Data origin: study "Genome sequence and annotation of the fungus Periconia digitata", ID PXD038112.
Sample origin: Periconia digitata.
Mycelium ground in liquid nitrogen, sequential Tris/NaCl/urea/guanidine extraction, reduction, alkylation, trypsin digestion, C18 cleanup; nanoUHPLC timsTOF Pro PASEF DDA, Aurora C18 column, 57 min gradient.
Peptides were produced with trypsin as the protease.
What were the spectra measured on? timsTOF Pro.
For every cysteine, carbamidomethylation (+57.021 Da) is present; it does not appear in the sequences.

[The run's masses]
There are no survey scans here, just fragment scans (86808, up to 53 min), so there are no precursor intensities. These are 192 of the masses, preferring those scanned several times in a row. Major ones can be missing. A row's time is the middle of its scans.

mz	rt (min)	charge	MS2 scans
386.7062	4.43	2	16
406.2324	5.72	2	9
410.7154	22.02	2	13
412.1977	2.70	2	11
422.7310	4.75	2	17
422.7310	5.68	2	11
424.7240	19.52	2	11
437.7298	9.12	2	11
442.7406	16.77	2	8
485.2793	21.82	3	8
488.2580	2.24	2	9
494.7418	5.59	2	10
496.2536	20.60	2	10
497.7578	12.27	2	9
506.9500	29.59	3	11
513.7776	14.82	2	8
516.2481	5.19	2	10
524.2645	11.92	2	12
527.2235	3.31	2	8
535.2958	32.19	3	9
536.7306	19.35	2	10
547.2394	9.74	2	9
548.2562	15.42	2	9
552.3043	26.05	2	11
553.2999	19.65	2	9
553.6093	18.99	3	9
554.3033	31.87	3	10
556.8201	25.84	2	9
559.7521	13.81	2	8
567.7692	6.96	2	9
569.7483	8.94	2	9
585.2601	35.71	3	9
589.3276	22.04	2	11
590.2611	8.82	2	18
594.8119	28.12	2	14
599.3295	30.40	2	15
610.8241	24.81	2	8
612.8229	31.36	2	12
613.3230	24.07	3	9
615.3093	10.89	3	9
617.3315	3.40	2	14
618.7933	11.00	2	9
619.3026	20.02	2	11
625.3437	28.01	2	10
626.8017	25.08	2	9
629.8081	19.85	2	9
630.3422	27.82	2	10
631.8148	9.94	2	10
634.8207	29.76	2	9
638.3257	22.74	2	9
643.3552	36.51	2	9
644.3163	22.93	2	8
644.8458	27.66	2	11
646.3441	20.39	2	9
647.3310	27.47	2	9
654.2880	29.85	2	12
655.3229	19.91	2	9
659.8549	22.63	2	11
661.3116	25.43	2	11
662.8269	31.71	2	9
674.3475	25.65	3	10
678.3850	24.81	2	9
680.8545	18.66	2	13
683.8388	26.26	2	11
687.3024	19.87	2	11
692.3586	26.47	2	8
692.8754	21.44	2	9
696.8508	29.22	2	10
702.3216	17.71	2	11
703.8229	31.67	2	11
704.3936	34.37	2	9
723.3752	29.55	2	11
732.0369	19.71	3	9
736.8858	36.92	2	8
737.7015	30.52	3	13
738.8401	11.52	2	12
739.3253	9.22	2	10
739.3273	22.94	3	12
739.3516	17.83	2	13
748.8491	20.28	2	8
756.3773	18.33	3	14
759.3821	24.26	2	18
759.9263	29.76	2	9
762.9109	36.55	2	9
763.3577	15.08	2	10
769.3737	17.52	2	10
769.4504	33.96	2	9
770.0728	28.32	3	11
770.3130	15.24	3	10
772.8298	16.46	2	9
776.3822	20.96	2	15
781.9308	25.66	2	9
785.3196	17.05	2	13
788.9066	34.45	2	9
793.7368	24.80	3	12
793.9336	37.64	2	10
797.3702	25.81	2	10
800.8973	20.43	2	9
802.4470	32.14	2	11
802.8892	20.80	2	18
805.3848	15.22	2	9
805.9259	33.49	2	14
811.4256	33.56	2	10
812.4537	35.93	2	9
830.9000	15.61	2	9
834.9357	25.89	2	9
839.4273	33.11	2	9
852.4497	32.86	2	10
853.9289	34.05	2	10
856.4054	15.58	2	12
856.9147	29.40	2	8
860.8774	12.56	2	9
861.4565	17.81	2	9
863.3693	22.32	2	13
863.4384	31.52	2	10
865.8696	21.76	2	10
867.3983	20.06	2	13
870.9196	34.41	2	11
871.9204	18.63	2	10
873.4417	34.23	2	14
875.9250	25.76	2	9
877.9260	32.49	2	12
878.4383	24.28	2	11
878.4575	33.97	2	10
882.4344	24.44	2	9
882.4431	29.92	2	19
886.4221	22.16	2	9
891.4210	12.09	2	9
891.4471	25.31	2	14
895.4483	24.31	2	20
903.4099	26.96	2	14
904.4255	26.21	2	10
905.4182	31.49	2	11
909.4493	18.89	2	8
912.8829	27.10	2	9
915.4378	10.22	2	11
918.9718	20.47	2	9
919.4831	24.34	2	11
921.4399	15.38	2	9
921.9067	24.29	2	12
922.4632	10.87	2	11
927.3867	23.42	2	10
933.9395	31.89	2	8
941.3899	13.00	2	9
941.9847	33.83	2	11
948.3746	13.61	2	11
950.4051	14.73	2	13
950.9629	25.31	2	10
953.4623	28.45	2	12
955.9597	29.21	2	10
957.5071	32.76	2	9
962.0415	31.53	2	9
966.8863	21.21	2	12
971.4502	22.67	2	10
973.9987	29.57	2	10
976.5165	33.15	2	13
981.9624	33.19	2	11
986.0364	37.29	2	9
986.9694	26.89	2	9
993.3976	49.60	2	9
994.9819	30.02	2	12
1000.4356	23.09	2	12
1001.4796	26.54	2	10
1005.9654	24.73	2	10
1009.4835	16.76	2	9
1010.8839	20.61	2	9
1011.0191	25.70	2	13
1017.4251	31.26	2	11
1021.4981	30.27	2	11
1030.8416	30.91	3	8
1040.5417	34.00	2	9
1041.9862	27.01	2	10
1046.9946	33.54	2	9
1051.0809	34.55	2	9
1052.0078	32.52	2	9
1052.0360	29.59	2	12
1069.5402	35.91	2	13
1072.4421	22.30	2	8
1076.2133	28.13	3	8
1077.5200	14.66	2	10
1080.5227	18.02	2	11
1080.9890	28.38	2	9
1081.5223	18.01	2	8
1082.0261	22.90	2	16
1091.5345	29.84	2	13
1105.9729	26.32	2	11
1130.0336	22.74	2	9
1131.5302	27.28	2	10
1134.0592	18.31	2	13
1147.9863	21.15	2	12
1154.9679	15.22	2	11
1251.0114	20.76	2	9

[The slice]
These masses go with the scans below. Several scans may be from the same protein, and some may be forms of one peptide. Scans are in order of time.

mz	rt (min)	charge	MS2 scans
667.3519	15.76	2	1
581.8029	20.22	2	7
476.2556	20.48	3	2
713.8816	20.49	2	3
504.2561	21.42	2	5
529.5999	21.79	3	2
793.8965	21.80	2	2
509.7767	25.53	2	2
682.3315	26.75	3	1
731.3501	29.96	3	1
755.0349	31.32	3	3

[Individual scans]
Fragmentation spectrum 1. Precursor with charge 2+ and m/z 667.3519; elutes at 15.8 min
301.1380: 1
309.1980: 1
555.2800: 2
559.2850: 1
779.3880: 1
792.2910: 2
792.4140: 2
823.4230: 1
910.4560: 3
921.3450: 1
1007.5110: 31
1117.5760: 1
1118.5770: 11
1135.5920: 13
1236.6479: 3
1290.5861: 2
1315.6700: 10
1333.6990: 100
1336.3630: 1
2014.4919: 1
Sequence: PTKPSGLDLYSR - fairly high, 90%
Fragment matches: 779.3880 = b8-NH3+, 823.4230 = y7+, 910.4560 = y8+, 1007.5110 = y9+, 1118.5770 = y10-NH3+, 1135.5920 = y10+, 1236.6479 = y11+, 1333.6990 = precursor+

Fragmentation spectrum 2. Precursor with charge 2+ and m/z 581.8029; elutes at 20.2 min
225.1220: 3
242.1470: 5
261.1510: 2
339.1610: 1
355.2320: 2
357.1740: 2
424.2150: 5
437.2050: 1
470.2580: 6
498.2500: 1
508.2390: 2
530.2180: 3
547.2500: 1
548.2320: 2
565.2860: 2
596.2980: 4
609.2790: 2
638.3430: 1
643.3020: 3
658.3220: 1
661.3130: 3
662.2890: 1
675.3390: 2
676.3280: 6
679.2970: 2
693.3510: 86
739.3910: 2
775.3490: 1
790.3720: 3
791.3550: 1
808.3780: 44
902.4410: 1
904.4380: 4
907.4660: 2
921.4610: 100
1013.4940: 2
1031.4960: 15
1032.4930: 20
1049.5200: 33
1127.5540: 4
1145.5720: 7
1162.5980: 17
Sequence: IQLDPATYNK - high, 99%
Fragment matches: 225.1220 = b2-NH3+, 242.1470 = b2+, 261.1510 = y2+, 355.2320 = b3+, 357.1740 = internal QLD, 424.2150 = y3+, 470.2580 = b4+, 508.2390 = y4-NH3+, 547.2500 = internal PATYN, 596.2980 = y5+, 638.3430 = b6+, 675.3390 = y6-H2O+, 676.3280 = y6-NH3+, 693.3510 = y6+, 739.3910 = b7+, 790.3720 = y7-H2O+, 791.3550 = y7-NH3+, 808.3780 = y7+, 902.4410 = b8+, 904.4380 = y8-NH3+, 921.4610 = y8+, 1031.4960 = y9-H2O+, 1032.4930 = y9-NH3+, 1049.5200 = y9+, 1162.5980 = precursor+

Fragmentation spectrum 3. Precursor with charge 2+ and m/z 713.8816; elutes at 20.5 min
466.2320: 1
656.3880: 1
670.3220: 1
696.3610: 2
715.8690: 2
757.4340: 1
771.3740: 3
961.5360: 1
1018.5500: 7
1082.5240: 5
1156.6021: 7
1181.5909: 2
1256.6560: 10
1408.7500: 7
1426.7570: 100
Sequence: AVTHGGFTPVDVVK - high, 99%
Fragment matches: 466.2320 = b5+, 656.3880 = y6+, 670.3220 = b7+, 757.4340 = y7+, 771.3740 = b8+, 961.5360 = y9+, 1018.5500 = y10+, 1082.5240 = b11+, 1181.5909 = b12+, 1256.6560 = y12+, 1426.7570 = precursor+

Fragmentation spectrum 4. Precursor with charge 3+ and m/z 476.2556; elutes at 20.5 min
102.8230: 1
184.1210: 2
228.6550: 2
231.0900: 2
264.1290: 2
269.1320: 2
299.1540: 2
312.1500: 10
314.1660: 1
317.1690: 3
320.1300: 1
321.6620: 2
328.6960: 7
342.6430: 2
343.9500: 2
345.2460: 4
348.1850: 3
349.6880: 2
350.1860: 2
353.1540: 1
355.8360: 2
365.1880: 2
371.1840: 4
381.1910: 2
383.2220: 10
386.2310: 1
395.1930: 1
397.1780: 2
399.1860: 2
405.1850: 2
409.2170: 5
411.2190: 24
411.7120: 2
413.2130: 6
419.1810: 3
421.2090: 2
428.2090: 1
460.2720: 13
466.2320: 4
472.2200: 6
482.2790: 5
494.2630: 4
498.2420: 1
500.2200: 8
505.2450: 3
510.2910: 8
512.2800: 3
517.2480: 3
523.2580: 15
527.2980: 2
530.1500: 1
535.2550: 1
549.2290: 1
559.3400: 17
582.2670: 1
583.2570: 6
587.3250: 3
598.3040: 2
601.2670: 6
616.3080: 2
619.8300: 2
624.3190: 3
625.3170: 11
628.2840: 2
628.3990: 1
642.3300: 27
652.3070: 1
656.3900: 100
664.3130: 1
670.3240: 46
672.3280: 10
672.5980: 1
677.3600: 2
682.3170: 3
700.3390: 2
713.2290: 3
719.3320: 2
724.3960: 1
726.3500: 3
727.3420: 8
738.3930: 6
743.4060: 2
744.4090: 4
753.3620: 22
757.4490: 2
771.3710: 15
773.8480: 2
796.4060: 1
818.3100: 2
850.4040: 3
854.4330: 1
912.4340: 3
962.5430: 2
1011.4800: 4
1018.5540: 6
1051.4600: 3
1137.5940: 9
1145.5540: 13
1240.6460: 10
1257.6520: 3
The same neutral mass as scan 3, in a different charge state and at about the same time. Shared peaks include that scan's b5+, b7+, b8+, y6+ and y10+.
Sequence: AVTHGGFTPVDVVK - high, 99%
Fragment matches: 312.1500 = internal PVD, 314.1660 = internal VDV, 328.6960 = y6++, 345.2460 = y3+, 353.1540 = internal THGG, 409.2170 = b4+, 411.2190 = internal PVDV, 460.2720 = y4+, 466.2320 = b5+, 505.2450 = b6-H2O+, 510.2910 = internal PVDVV, 523.2580 = b6+, 559.3400 = y5+, 619.8300 = y12-H2O++, 642.3300 = a7+, 652.3070 = b7-H2O+, 656.3900 = y6+, 670.3240 = b7+, 753.3620 = b8-H2O+, 771.3710 = b8+, 850.4040 = b9-H2O+, 1018.5540 = y10+, 1137.5940 = y11-H2O+

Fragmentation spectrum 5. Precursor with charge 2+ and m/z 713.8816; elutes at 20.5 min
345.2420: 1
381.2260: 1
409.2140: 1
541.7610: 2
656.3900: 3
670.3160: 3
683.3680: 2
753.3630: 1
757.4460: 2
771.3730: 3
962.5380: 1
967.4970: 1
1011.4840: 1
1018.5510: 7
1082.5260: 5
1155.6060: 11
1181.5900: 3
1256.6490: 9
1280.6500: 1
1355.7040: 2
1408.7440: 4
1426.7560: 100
The same precursor as scan 3 and at about the same time. Shared peaks include that scan's b7+, b8+, b11+, b12+, y6+, y7+, y10+ and y12+.
Sequence: AVTHGGFTPVDVVK - high, 99%
Fragment matches: 345.2420 = y3+, 409.2140 = b4+, 541.7610 = b11++, 656.3900 = y6+, 670.3160 = b7+, 753.3630 = b8-H2O+, 757.4460 = y7+, 771.3730 = b8+, 967.4970 = b10+, 1018.5510 = y10+, 1082.5260 = b11+, 1155.6060 = y11+, 1181.5900 = b12+, 1256.6490 = y12+, 1280.6500 = b13+, 1355.7040 = y13+, 1426.7560 = precursor+

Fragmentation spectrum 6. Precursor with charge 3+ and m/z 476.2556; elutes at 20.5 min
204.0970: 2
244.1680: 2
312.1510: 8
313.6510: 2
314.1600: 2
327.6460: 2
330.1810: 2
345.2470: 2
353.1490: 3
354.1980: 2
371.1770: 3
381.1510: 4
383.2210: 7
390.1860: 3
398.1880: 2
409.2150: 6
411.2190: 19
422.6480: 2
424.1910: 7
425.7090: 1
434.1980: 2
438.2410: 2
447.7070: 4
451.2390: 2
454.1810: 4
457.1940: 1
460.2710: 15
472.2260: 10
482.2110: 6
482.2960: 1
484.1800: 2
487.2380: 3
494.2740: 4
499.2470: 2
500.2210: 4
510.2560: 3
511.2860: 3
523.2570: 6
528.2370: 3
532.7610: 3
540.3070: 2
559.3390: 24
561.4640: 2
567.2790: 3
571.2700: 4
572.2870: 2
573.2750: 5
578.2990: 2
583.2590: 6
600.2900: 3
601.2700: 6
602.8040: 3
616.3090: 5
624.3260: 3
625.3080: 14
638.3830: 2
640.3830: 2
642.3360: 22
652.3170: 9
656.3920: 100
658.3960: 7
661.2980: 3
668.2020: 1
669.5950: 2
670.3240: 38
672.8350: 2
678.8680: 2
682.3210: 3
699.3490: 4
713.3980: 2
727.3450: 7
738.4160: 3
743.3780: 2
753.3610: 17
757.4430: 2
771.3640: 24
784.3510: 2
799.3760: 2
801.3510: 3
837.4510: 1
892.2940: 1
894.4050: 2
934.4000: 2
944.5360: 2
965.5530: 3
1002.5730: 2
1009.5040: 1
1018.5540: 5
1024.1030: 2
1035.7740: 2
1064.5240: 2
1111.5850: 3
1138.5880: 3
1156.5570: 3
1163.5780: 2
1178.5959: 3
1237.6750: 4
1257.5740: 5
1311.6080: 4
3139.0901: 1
Same precursor as scan 4 and at about the same time. Recurring here: that scan's b6+, b7+, b8+, y3+, y4+, y5+, y6+ and y10+.
Sequence: AVTHGGFTPVDVVK - high, 99%
Fragment matches: 312.1510 = internal PVD, 345.2470 = y3+, 409.2150 = b4+, 411.2190 = internal PVDV, 425.7090 = b9-H2O++, 460.2710 = y4+, 523.2570 = b6+, 532.7610 = b11-H2O++, 559.3390 = y5+, 578.2990 = y11++, 638.3830 = y6-H2O+, 652.3170 = b7-H2O+, 656.3920 = y6+, 670.3240 = b7+, 743.3780 = a8+, 753.3610 = b8-H2O+, 757.4430 = y7+, 771.3640 = b8+, 1018.5540 = y10+, 1138.5880 = y11-NH3+, 1163.5780 = b12-H2O+

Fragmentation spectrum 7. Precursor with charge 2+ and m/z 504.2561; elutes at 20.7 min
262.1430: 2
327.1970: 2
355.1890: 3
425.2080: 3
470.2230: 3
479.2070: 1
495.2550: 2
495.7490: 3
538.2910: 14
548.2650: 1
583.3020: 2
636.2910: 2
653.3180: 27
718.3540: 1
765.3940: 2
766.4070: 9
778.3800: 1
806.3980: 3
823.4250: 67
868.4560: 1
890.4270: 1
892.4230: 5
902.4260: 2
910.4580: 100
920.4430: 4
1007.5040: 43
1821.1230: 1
Sequence: PSGLDLYSR - high, 99%
Fragment matches: 327.1970 = a4+, 355.1890 = b4+, 425.2080 = y3+, 470.2230 = b5+, 479.2070 = internal DLYS, 495.2550 = precursor-H2O++, 495.7490 = precursor-NH3++, 538.2910 = y4+, 583.3020 = b6+, 636.2910 = y5-NH3+, 653.3180 = y5+, 766.4070 = y6+, 806.3980 = y7-NH3+, 823.4250 = y7+, 910.4580 = y8+, 1007.5040 = precursor+

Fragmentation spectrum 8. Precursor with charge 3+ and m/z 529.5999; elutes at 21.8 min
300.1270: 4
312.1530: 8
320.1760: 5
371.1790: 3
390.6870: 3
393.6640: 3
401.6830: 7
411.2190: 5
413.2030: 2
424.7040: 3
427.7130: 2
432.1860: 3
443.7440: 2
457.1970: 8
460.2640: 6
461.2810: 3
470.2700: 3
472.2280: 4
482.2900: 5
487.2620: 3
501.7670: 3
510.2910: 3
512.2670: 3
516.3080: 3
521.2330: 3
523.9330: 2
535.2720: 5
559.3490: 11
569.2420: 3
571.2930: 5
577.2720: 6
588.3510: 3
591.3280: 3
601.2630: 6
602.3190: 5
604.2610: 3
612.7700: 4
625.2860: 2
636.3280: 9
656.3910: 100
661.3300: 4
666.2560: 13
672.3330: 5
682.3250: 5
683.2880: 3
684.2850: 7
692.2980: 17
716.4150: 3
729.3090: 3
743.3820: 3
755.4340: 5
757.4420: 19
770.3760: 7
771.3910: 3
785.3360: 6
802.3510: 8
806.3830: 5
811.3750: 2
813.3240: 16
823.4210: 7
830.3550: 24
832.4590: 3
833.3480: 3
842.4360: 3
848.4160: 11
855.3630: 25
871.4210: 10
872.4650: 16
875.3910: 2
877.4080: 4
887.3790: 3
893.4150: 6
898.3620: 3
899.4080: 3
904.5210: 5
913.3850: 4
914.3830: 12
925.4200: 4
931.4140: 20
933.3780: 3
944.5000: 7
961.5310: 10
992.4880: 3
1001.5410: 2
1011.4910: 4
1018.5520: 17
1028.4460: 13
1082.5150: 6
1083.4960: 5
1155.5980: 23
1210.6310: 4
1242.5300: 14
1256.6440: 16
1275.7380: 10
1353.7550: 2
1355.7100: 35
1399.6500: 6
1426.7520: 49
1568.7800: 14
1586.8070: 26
Compared with scan 3, this peptide measures about 160.03 Da heavier. Recurring here: scan 3's y6+, y7+, y9+, y10+ and y12+. Moved by the same mass: that scan's b7+ to 830.3550 (b8+ here), b8+ to 931.4140 (b9+ here), b11+ to 1242.5300 (b12+ here).
Sequence: CAVTHGGFTPVDVVK - high, 99%
Fragment matches: 312.1530 = internal PVD, 411.2190 = internal PVDV, 432.1860 = b4+, 443.7440 = y8-H2O++, 457.1970 = b9-H2O++, 460.2640 = y4+, 510.2910 = internal PVDVV, 523.9330 = precursor-NH3+++, 559.3490 = y5+, 569.2420 = b5+, 612.7700 = b12-H2O++, 656.3910 = y6+, 683.2880 = b7+, 757.4420 = y7+, 830.3550 = b8+, 904.5210 = y8+, 913.3850 = b9-H2O+, 931.4140 = b9+, 944.5000 = y9-NH3+, 961.5310 = y9+, 1001.5410 = y10-NH3+, 1018.5520 = y10+, 1028.4460 = b10+, 1155.5980 = y11+, 1242.5300 = b12+, 1256.6440 = y12+, 1355.7100 = y13+, 1426.7520 = y14+

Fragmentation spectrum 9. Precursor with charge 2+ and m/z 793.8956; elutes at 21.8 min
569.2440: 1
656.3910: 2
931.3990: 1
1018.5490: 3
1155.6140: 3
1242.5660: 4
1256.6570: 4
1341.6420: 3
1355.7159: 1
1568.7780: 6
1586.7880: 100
Same neutral mass as scan 8, at another charge and at about the same time. Recurring here: that scan's b5+, b9+, y6+, y10+, y11+, y12+ and y13+.
Sequence: CAVTHGGFTPVDVVK - high, 99%
Fragment matches: 569.2440 = b5+, 656.3910 = y6+, 931.3990 = b9+, 1018.5490 = y10+, 1155.6140 = y11+, 1242.5660 = b12+, 1256.6570 = y12+, 1341.6420 = b13+, 1355.7159 = y13+, 1586.7880 = precursor+

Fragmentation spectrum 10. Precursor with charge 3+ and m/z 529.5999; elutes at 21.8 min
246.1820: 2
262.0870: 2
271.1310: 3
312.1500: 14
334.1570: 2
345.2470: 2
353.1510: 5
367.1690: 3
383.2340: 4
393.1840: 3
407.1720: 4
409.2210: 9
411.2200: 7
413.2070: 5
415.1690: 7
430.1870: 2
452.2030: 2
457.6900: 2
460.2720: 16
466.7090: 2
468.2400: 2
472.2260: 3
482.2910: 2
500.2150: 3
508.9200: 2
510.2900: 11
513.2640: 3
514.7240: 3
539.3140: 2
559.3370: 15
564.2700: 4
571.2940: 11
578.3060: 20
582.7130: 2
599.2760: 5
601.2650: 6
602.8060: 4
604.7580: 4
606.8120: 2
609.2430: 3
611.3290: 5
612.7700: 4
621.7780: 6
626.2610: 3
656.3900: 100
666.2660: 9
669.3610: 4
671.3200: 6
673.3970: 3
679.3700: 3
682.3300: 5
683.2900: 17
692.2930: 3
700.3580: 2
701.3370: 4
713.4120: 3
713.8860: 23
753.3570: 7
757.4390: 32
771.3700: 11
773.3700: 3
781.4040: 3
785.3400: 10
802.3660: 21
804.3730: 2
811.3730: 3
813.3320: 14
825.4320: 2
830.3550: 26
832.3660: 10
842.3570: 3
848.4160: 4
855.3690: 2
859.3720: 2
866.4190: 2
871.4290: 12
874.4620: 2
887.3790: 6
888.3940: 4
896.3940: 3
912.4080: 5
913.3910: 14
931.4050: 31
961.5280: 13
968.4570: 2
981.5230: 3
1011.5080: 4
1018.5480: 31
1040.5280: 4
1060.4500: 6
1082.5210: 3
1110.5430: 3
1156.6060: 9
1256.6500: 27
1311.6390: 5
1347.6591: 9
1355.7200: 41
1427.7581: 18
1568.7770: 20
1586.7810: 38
The same precursor as scan 8 and at about the same time. Shared peaks include that scan's y4+, y5+, y6+, y7+, y9+, y10+, y12+ and y13+.
Sequence: CAVTHGGFTPVDVVK - high, 99%
Fragment matches: 246.1820 = y2+, 345.2470 = y3+, 353.1510 = internal THGG, 411.2200 = internal PVDV, 460.2720 = y4+, 510.2900 = internal PVDVV, 514.7240 = b10++, 559.3370 = y5+, 564.2700 = b11++, 578.3060 = y11++, 612.7700 = b12-H2O++, 621.7780 = b12++, 626.2610 = b6+, 656.3900 = y6+, 669.3610 = y13-H2O++, 671.3200 = b13++, 683.2900 = b7+, 713.8860 = y14++, 757.4390 = y7+, 802.3660 = a8+, 830.3550 = b8+, 913.3910 = b9-H2O+, 931.4050 = b9+, 961.5280 = y9+, 1018.5480 = y10+, 1256.6500 = y12+, 1355.7200 = y13+, 1586.7810 = precursor+

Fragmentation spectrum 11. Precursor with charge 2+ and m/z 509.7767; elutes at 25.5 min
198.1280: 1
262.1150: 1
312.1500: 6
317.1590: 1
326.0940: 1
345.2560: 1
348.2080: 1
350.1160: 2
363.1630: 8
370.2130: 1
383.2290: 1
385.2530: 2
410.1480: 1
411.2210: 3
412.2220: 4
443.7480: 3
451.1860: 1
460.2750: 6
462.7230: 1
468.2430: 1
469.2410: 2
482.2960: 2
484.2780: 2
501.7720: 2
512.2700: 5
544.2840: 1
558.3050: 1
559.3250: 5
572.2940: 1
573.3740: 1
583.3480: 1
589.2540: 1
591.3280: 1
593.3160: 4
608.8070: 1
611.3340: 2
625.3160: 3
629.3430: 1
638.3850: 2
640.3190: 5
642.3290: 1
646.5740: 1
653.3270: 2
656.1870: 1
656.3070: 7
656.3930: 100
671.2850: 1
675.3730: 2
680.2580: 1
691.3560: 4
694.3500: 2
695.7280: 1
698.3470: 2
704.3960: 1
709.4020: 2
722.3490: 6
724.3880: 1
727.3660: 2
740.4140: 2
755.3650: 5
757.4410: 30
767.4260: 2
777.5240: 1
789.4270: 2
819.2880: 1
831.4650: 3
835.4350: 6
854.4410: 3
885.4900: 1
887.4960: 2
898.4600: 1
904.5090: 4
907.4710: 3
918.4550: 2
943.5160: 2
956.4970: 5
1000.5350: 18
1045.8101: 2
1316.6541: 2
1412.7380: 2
Relative to scan 4, the neutral mass is about 408.21 Da lighter. Shared peaks include that scan's y4+ and y6+. Shifted by that mass: that scan's b7+ to 262.1150 (b3+ here), b8+ to 363.1630 (b4+ here).
Sequence: GGFTPVDVVK - high, 99%
Fragment matches: 262.1150 = b3+, 363.1630 = b4+, 370.2130 = y7-H2O++, 411.2210 = internal PVDV, 443.7480 = y8-H2O++, 460.2750 = y4+, 638.3850 = y6-H2O+, 656.3070 = b7-H2O+, 656.3930 = y6+, 740.4140 = y7-NH3+, 755.3650 = b8-H2O+, 757.4410 = y7+, 854.4410 = b9-H2O+, 887.4960 = y8-NH3+, 904.5090 = y8+, 943.5160 = y9-H2O+

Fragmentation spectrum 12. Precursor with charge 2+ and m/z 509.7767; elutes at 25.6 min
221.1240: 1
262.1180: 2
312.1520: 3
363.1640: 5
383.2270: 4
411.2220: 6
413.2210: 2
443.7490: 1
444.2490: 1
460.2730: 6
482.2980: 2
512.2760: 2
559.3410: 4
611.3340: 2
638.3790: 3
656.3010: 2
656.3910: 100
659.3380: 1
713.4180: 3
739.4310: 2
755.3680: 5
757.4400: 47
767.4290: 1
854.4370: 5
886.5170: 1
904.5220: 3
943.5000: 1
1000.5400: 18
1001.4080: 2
Same precursor as scan 11 and at about the same time. Recurring here: that scan's b3+, b4+, y4+, y6+ and y7+.
Sequence: GGFTPVDVVK - high, 99%
Fragment matches: 262.1180 = b3+, 312.1520 = internal PVD, 363.1640 = b4+, 411.2220 = internal PVDV, 443.7490 = y8-H2O++, 444.2490 = y8-NH3++, 460.2730 = y4+, 559.3410 = y5+, 638.3790 = y6-H2O+, 656.3010 = b7-H2O+, 656.3910 = y6+, 739.4310 = y7-H2O+, 755.3680 = b8-H2O+, 757.4400 = y7+, 854.4370 = b9-H2O+

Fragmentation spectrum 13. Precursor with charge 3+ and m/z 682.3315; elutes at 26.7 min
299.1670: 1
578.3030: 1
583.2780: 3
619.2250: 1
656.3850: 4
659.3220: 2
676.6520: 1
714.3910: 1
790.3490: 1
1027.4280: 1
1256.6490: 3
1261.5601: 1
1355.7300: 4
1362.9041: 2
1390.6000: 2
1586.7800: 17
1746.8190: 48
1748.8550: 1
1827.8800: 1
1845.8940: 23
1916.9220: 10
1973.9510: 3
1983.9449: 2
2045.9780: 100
Relative to scan 8, this peptide measures about 458.19 Da heavier. The peaks in common include that scan's y6+, y12+ and y13+. Shifted by that mass: scan 8's b5+ to 1027.4280 (b10+ here).
Sequence: AGAVCCAVTHGGFTPVDVVK - high, 99%
Fragment matches: 299.1670 = b4+, 578.3030 = y11++, 619.2250 = b6+, 656.3850 = y6+, 676.6520 = precursor-NH3+++, 1027.4280 = b10+, 1256.6490 = y12+, 1355.7300 = y13+, 1586.7800 = y15+, 1746.8190 = y16+, 1827.8800 = y17-H2O+, 1845.8940 = y17+, 1916.9220 = y18+, 1973.9510 = y19+

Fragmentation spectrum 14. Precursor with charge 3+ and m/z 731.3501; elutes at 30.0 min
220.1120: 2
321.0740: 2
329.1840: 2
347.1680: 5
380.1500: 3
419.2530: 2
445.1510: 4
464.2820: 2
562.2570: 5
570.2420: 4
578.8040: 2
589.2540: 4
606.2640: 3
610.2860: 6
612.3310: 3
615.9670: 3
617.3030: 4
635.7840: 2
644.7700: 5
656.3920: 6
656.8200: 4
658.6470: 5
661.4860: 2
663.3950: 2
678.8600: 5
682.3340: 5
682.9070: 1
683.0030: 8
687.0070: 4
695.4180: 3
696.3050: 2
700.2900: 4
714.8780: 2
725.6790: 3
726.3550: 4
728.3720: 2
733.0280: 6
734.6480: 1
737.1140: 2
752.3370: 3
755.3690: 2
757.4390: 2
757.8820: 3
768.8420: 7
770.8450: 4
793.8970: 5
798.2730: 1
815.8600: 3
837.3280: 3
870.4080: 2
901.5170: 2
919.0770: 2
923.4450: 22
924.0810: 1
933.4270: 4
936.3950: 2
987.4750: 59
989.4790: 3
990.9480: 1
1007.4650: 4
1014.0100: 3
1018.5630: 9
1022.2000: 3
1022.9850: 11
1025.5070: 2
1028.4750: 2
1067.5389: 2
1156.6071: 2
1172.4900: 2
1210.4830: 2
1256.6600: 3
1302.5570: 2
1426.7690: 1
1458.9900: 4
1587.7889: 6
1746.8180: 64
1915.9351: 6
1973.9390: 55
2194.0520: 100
Relative to scan 13, the neutral mass is about 147.06 Da heavier. Shared peaks include scan 13's y6+, y12+, y16+ and y19+.
Sequence: FAGAVCCAVTHGGFTPVDVVK - high, 99%
Fragment matches: 347.1680 = b4+, 606.2640 = b6+, 644.7700 = b13++, 656.3920 = y6+, 658.6470 = y19+++, 682.3340 = y20+++, 725.6790 = precursor-NH3+++, 757.4390 = y7+, 768.8420 = b15++, 793.8970 = y15++, 837.3280 = b8+, 923.4450 = y17++, 936.3950 = b9+, 987.4750 = y19++, 1022.9850 = y20++, 1256.6600 = y12+, 1426.7690 = y14+, 1746.8180 = y16+, 1973.9390 = y19+

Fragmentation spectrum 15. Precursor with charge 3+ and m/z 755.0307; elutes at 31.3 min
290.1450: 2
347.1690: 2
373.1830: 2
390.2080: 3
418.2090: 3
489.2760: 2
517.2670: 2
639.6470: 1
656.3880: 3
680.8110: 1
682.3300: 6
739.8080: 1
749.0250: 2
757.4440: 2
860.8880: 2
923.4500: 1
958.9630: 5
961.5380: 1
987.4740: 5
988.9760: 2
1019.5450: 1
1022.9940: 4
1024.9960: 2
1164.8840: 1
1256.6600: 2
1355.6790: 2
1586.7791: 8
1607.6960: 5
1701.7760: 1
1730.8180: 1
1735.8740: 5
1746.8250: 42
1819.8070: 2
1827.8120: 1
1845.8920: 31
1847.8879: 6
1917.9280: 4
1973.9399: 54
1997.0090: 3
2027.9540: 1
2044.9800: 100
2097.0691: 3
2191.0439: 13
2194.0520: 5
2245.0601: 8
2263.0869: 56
Against scan 14, the neutral mass is about 71.04 Da heavier. The peaks in common include scan 14's y7+, y12+, y16+, y17++, y19+, y19++, y20++ and y20+++. Moved by the same mass: scan 14's b4+ to 418.2090 (b5+ here).
Sequence: AFAGAVCCAVTHGGFTPVDVVK - fairly high, 90%
Fragment matches: 290.1450 = b3+, 347.1690 = b4+, 390.2080 = a5+, 418.2090 = b5+, 489.2760 = a6+, 517.2670 = b6+, 656.3880 = y6+, 682.3300 = y20+++, 749.0250 = precursor-H2O+++, 757.4440 = y7+, 923.4500 = y17++, 958.9630 = y18++, 961.5380 = y9+, 987.4740 = y19++, 1022.9940 = y20++, 1256.6600 = y12+, 1586.7791 = y15+, 1607.6960 = b16+, 1746.8250 = y16+, 1845.8920 = y17+, 1973.9399 = y19+, 2027.9540 = y20-NH3+, 2044.9800 = y20+, 2263.0869 = precursor+

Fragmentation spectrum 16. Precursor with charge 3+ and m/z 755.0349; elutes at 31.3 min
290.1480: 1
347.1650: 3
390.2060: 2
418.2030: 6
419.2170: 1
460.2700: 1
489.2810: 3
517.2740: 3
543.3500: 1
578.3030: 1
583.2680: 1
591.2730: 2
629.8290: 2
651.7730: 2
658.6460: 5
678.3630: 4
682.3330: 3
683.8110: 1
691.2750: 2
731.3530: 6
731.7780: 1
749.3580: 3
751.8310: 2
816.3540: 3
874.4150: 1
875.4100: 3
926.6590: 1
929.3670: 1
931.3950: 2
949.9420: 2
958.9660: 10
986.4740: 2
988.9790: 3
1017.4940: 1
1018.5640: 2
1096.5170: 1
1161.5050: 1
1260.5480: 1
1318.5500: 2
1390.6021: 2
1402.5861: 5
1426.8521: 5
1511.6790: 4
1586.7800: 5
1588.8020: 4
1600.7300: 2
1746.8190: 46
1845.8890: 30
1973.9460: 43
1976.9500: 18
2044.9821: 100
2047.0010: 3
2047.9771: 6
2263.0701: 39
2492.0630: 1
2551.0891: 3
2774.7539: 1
The same precursor as scan 15 and at about the same time. Shared peaks include that scan's b6+, y15+, y16+, y17+, y18++, y19+, y20+ and y20+++.
Sequence: AFAGAVCCAVTHGGFTPVDVVK - high, 99%
Fragment matches: 290.1480 = b3+, 347.1650 = b4+, 418.2030 = b5+, 460.2700 = y4+, 489.2810 = a6+, 517.2740 = b6+, 578.3030 = y11++, 651.7730 = b13++, 678.3630 = y13++, 682.3330 = y20+++, 731.3530 = y21+++, 749.3580 = precursor-NH3+++, 949.9420 = y18-H2O++, 958.9660 = y18++, 1018.5640 = y10+, 1096.5170 = y21++, 1586.7800 = y15+, 1746.8190 = y16+, 1845.8890 = y17+, 1973.9460 = y19+, 2044.9821 = y20+

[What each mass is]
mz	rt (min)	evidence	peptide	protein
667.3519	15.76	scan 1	PTKPSGLDLYSR	Mitochondrial phosphate carrier protein (A0A9W4XT27)
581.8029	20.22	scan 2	IQLDPATYNK	Mitochondrial phosphate carrier protein (A0A9W4XT27)
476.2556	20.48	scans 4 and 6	AVTHGGFTPVDVVK	Mitochondrial phosphate carrier protein (A0A9W4XT27)
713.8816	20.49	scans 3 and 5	AVTHGGFTPVDVVK	Mitochondrial phosphate carrier protein (A0A9W4XT27)
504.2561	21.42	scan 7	PSGLDLYSR	Mitochondrial phosphate carrier protein (A0A9W4XT27)
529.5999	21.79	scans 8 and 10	CAVTHGGFTPVDVVK	Mitochondrial phosphate carrier protein (A0A9W4XT27)
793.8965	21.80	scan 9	CAVTHGGFTPVDVVK	Mitochondrial phosphate carrier protein (A0A9W4XT27)
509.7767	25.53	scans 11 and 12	GGFTPVDVVK	Mitochondrial phosphate carrier protein (A0A9W4XT27)
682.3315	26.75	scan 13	AGAVCCAVTHGGFTPVDVVK	Mitochondrial phosphate carrier protein (A0A9W4XT27)
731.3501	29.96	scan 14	FAGAVCCAVTHGGFTPVDVVK	Mitochondrial phosphate carrier protein (A0A9W4XT27)
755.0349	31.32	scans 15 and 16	AFAGAVCCAVTHGGFTPVDVVK	Mitochondrial phosphate carrier protein (A0A9W4XT27)

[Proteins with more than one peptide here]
- Scans 1, 2, 3, 4, 5, 6, 7, 8, 9, 10, 11, 12, 13, 14, 15 and 16: 9 peptides of Mitochondrial phosphate carrier protein (PDIGIT_LOCUS9679, A0A9W4XT27). These scans cover residues 27-38, 40-61 and 64-73 of its 327 residues.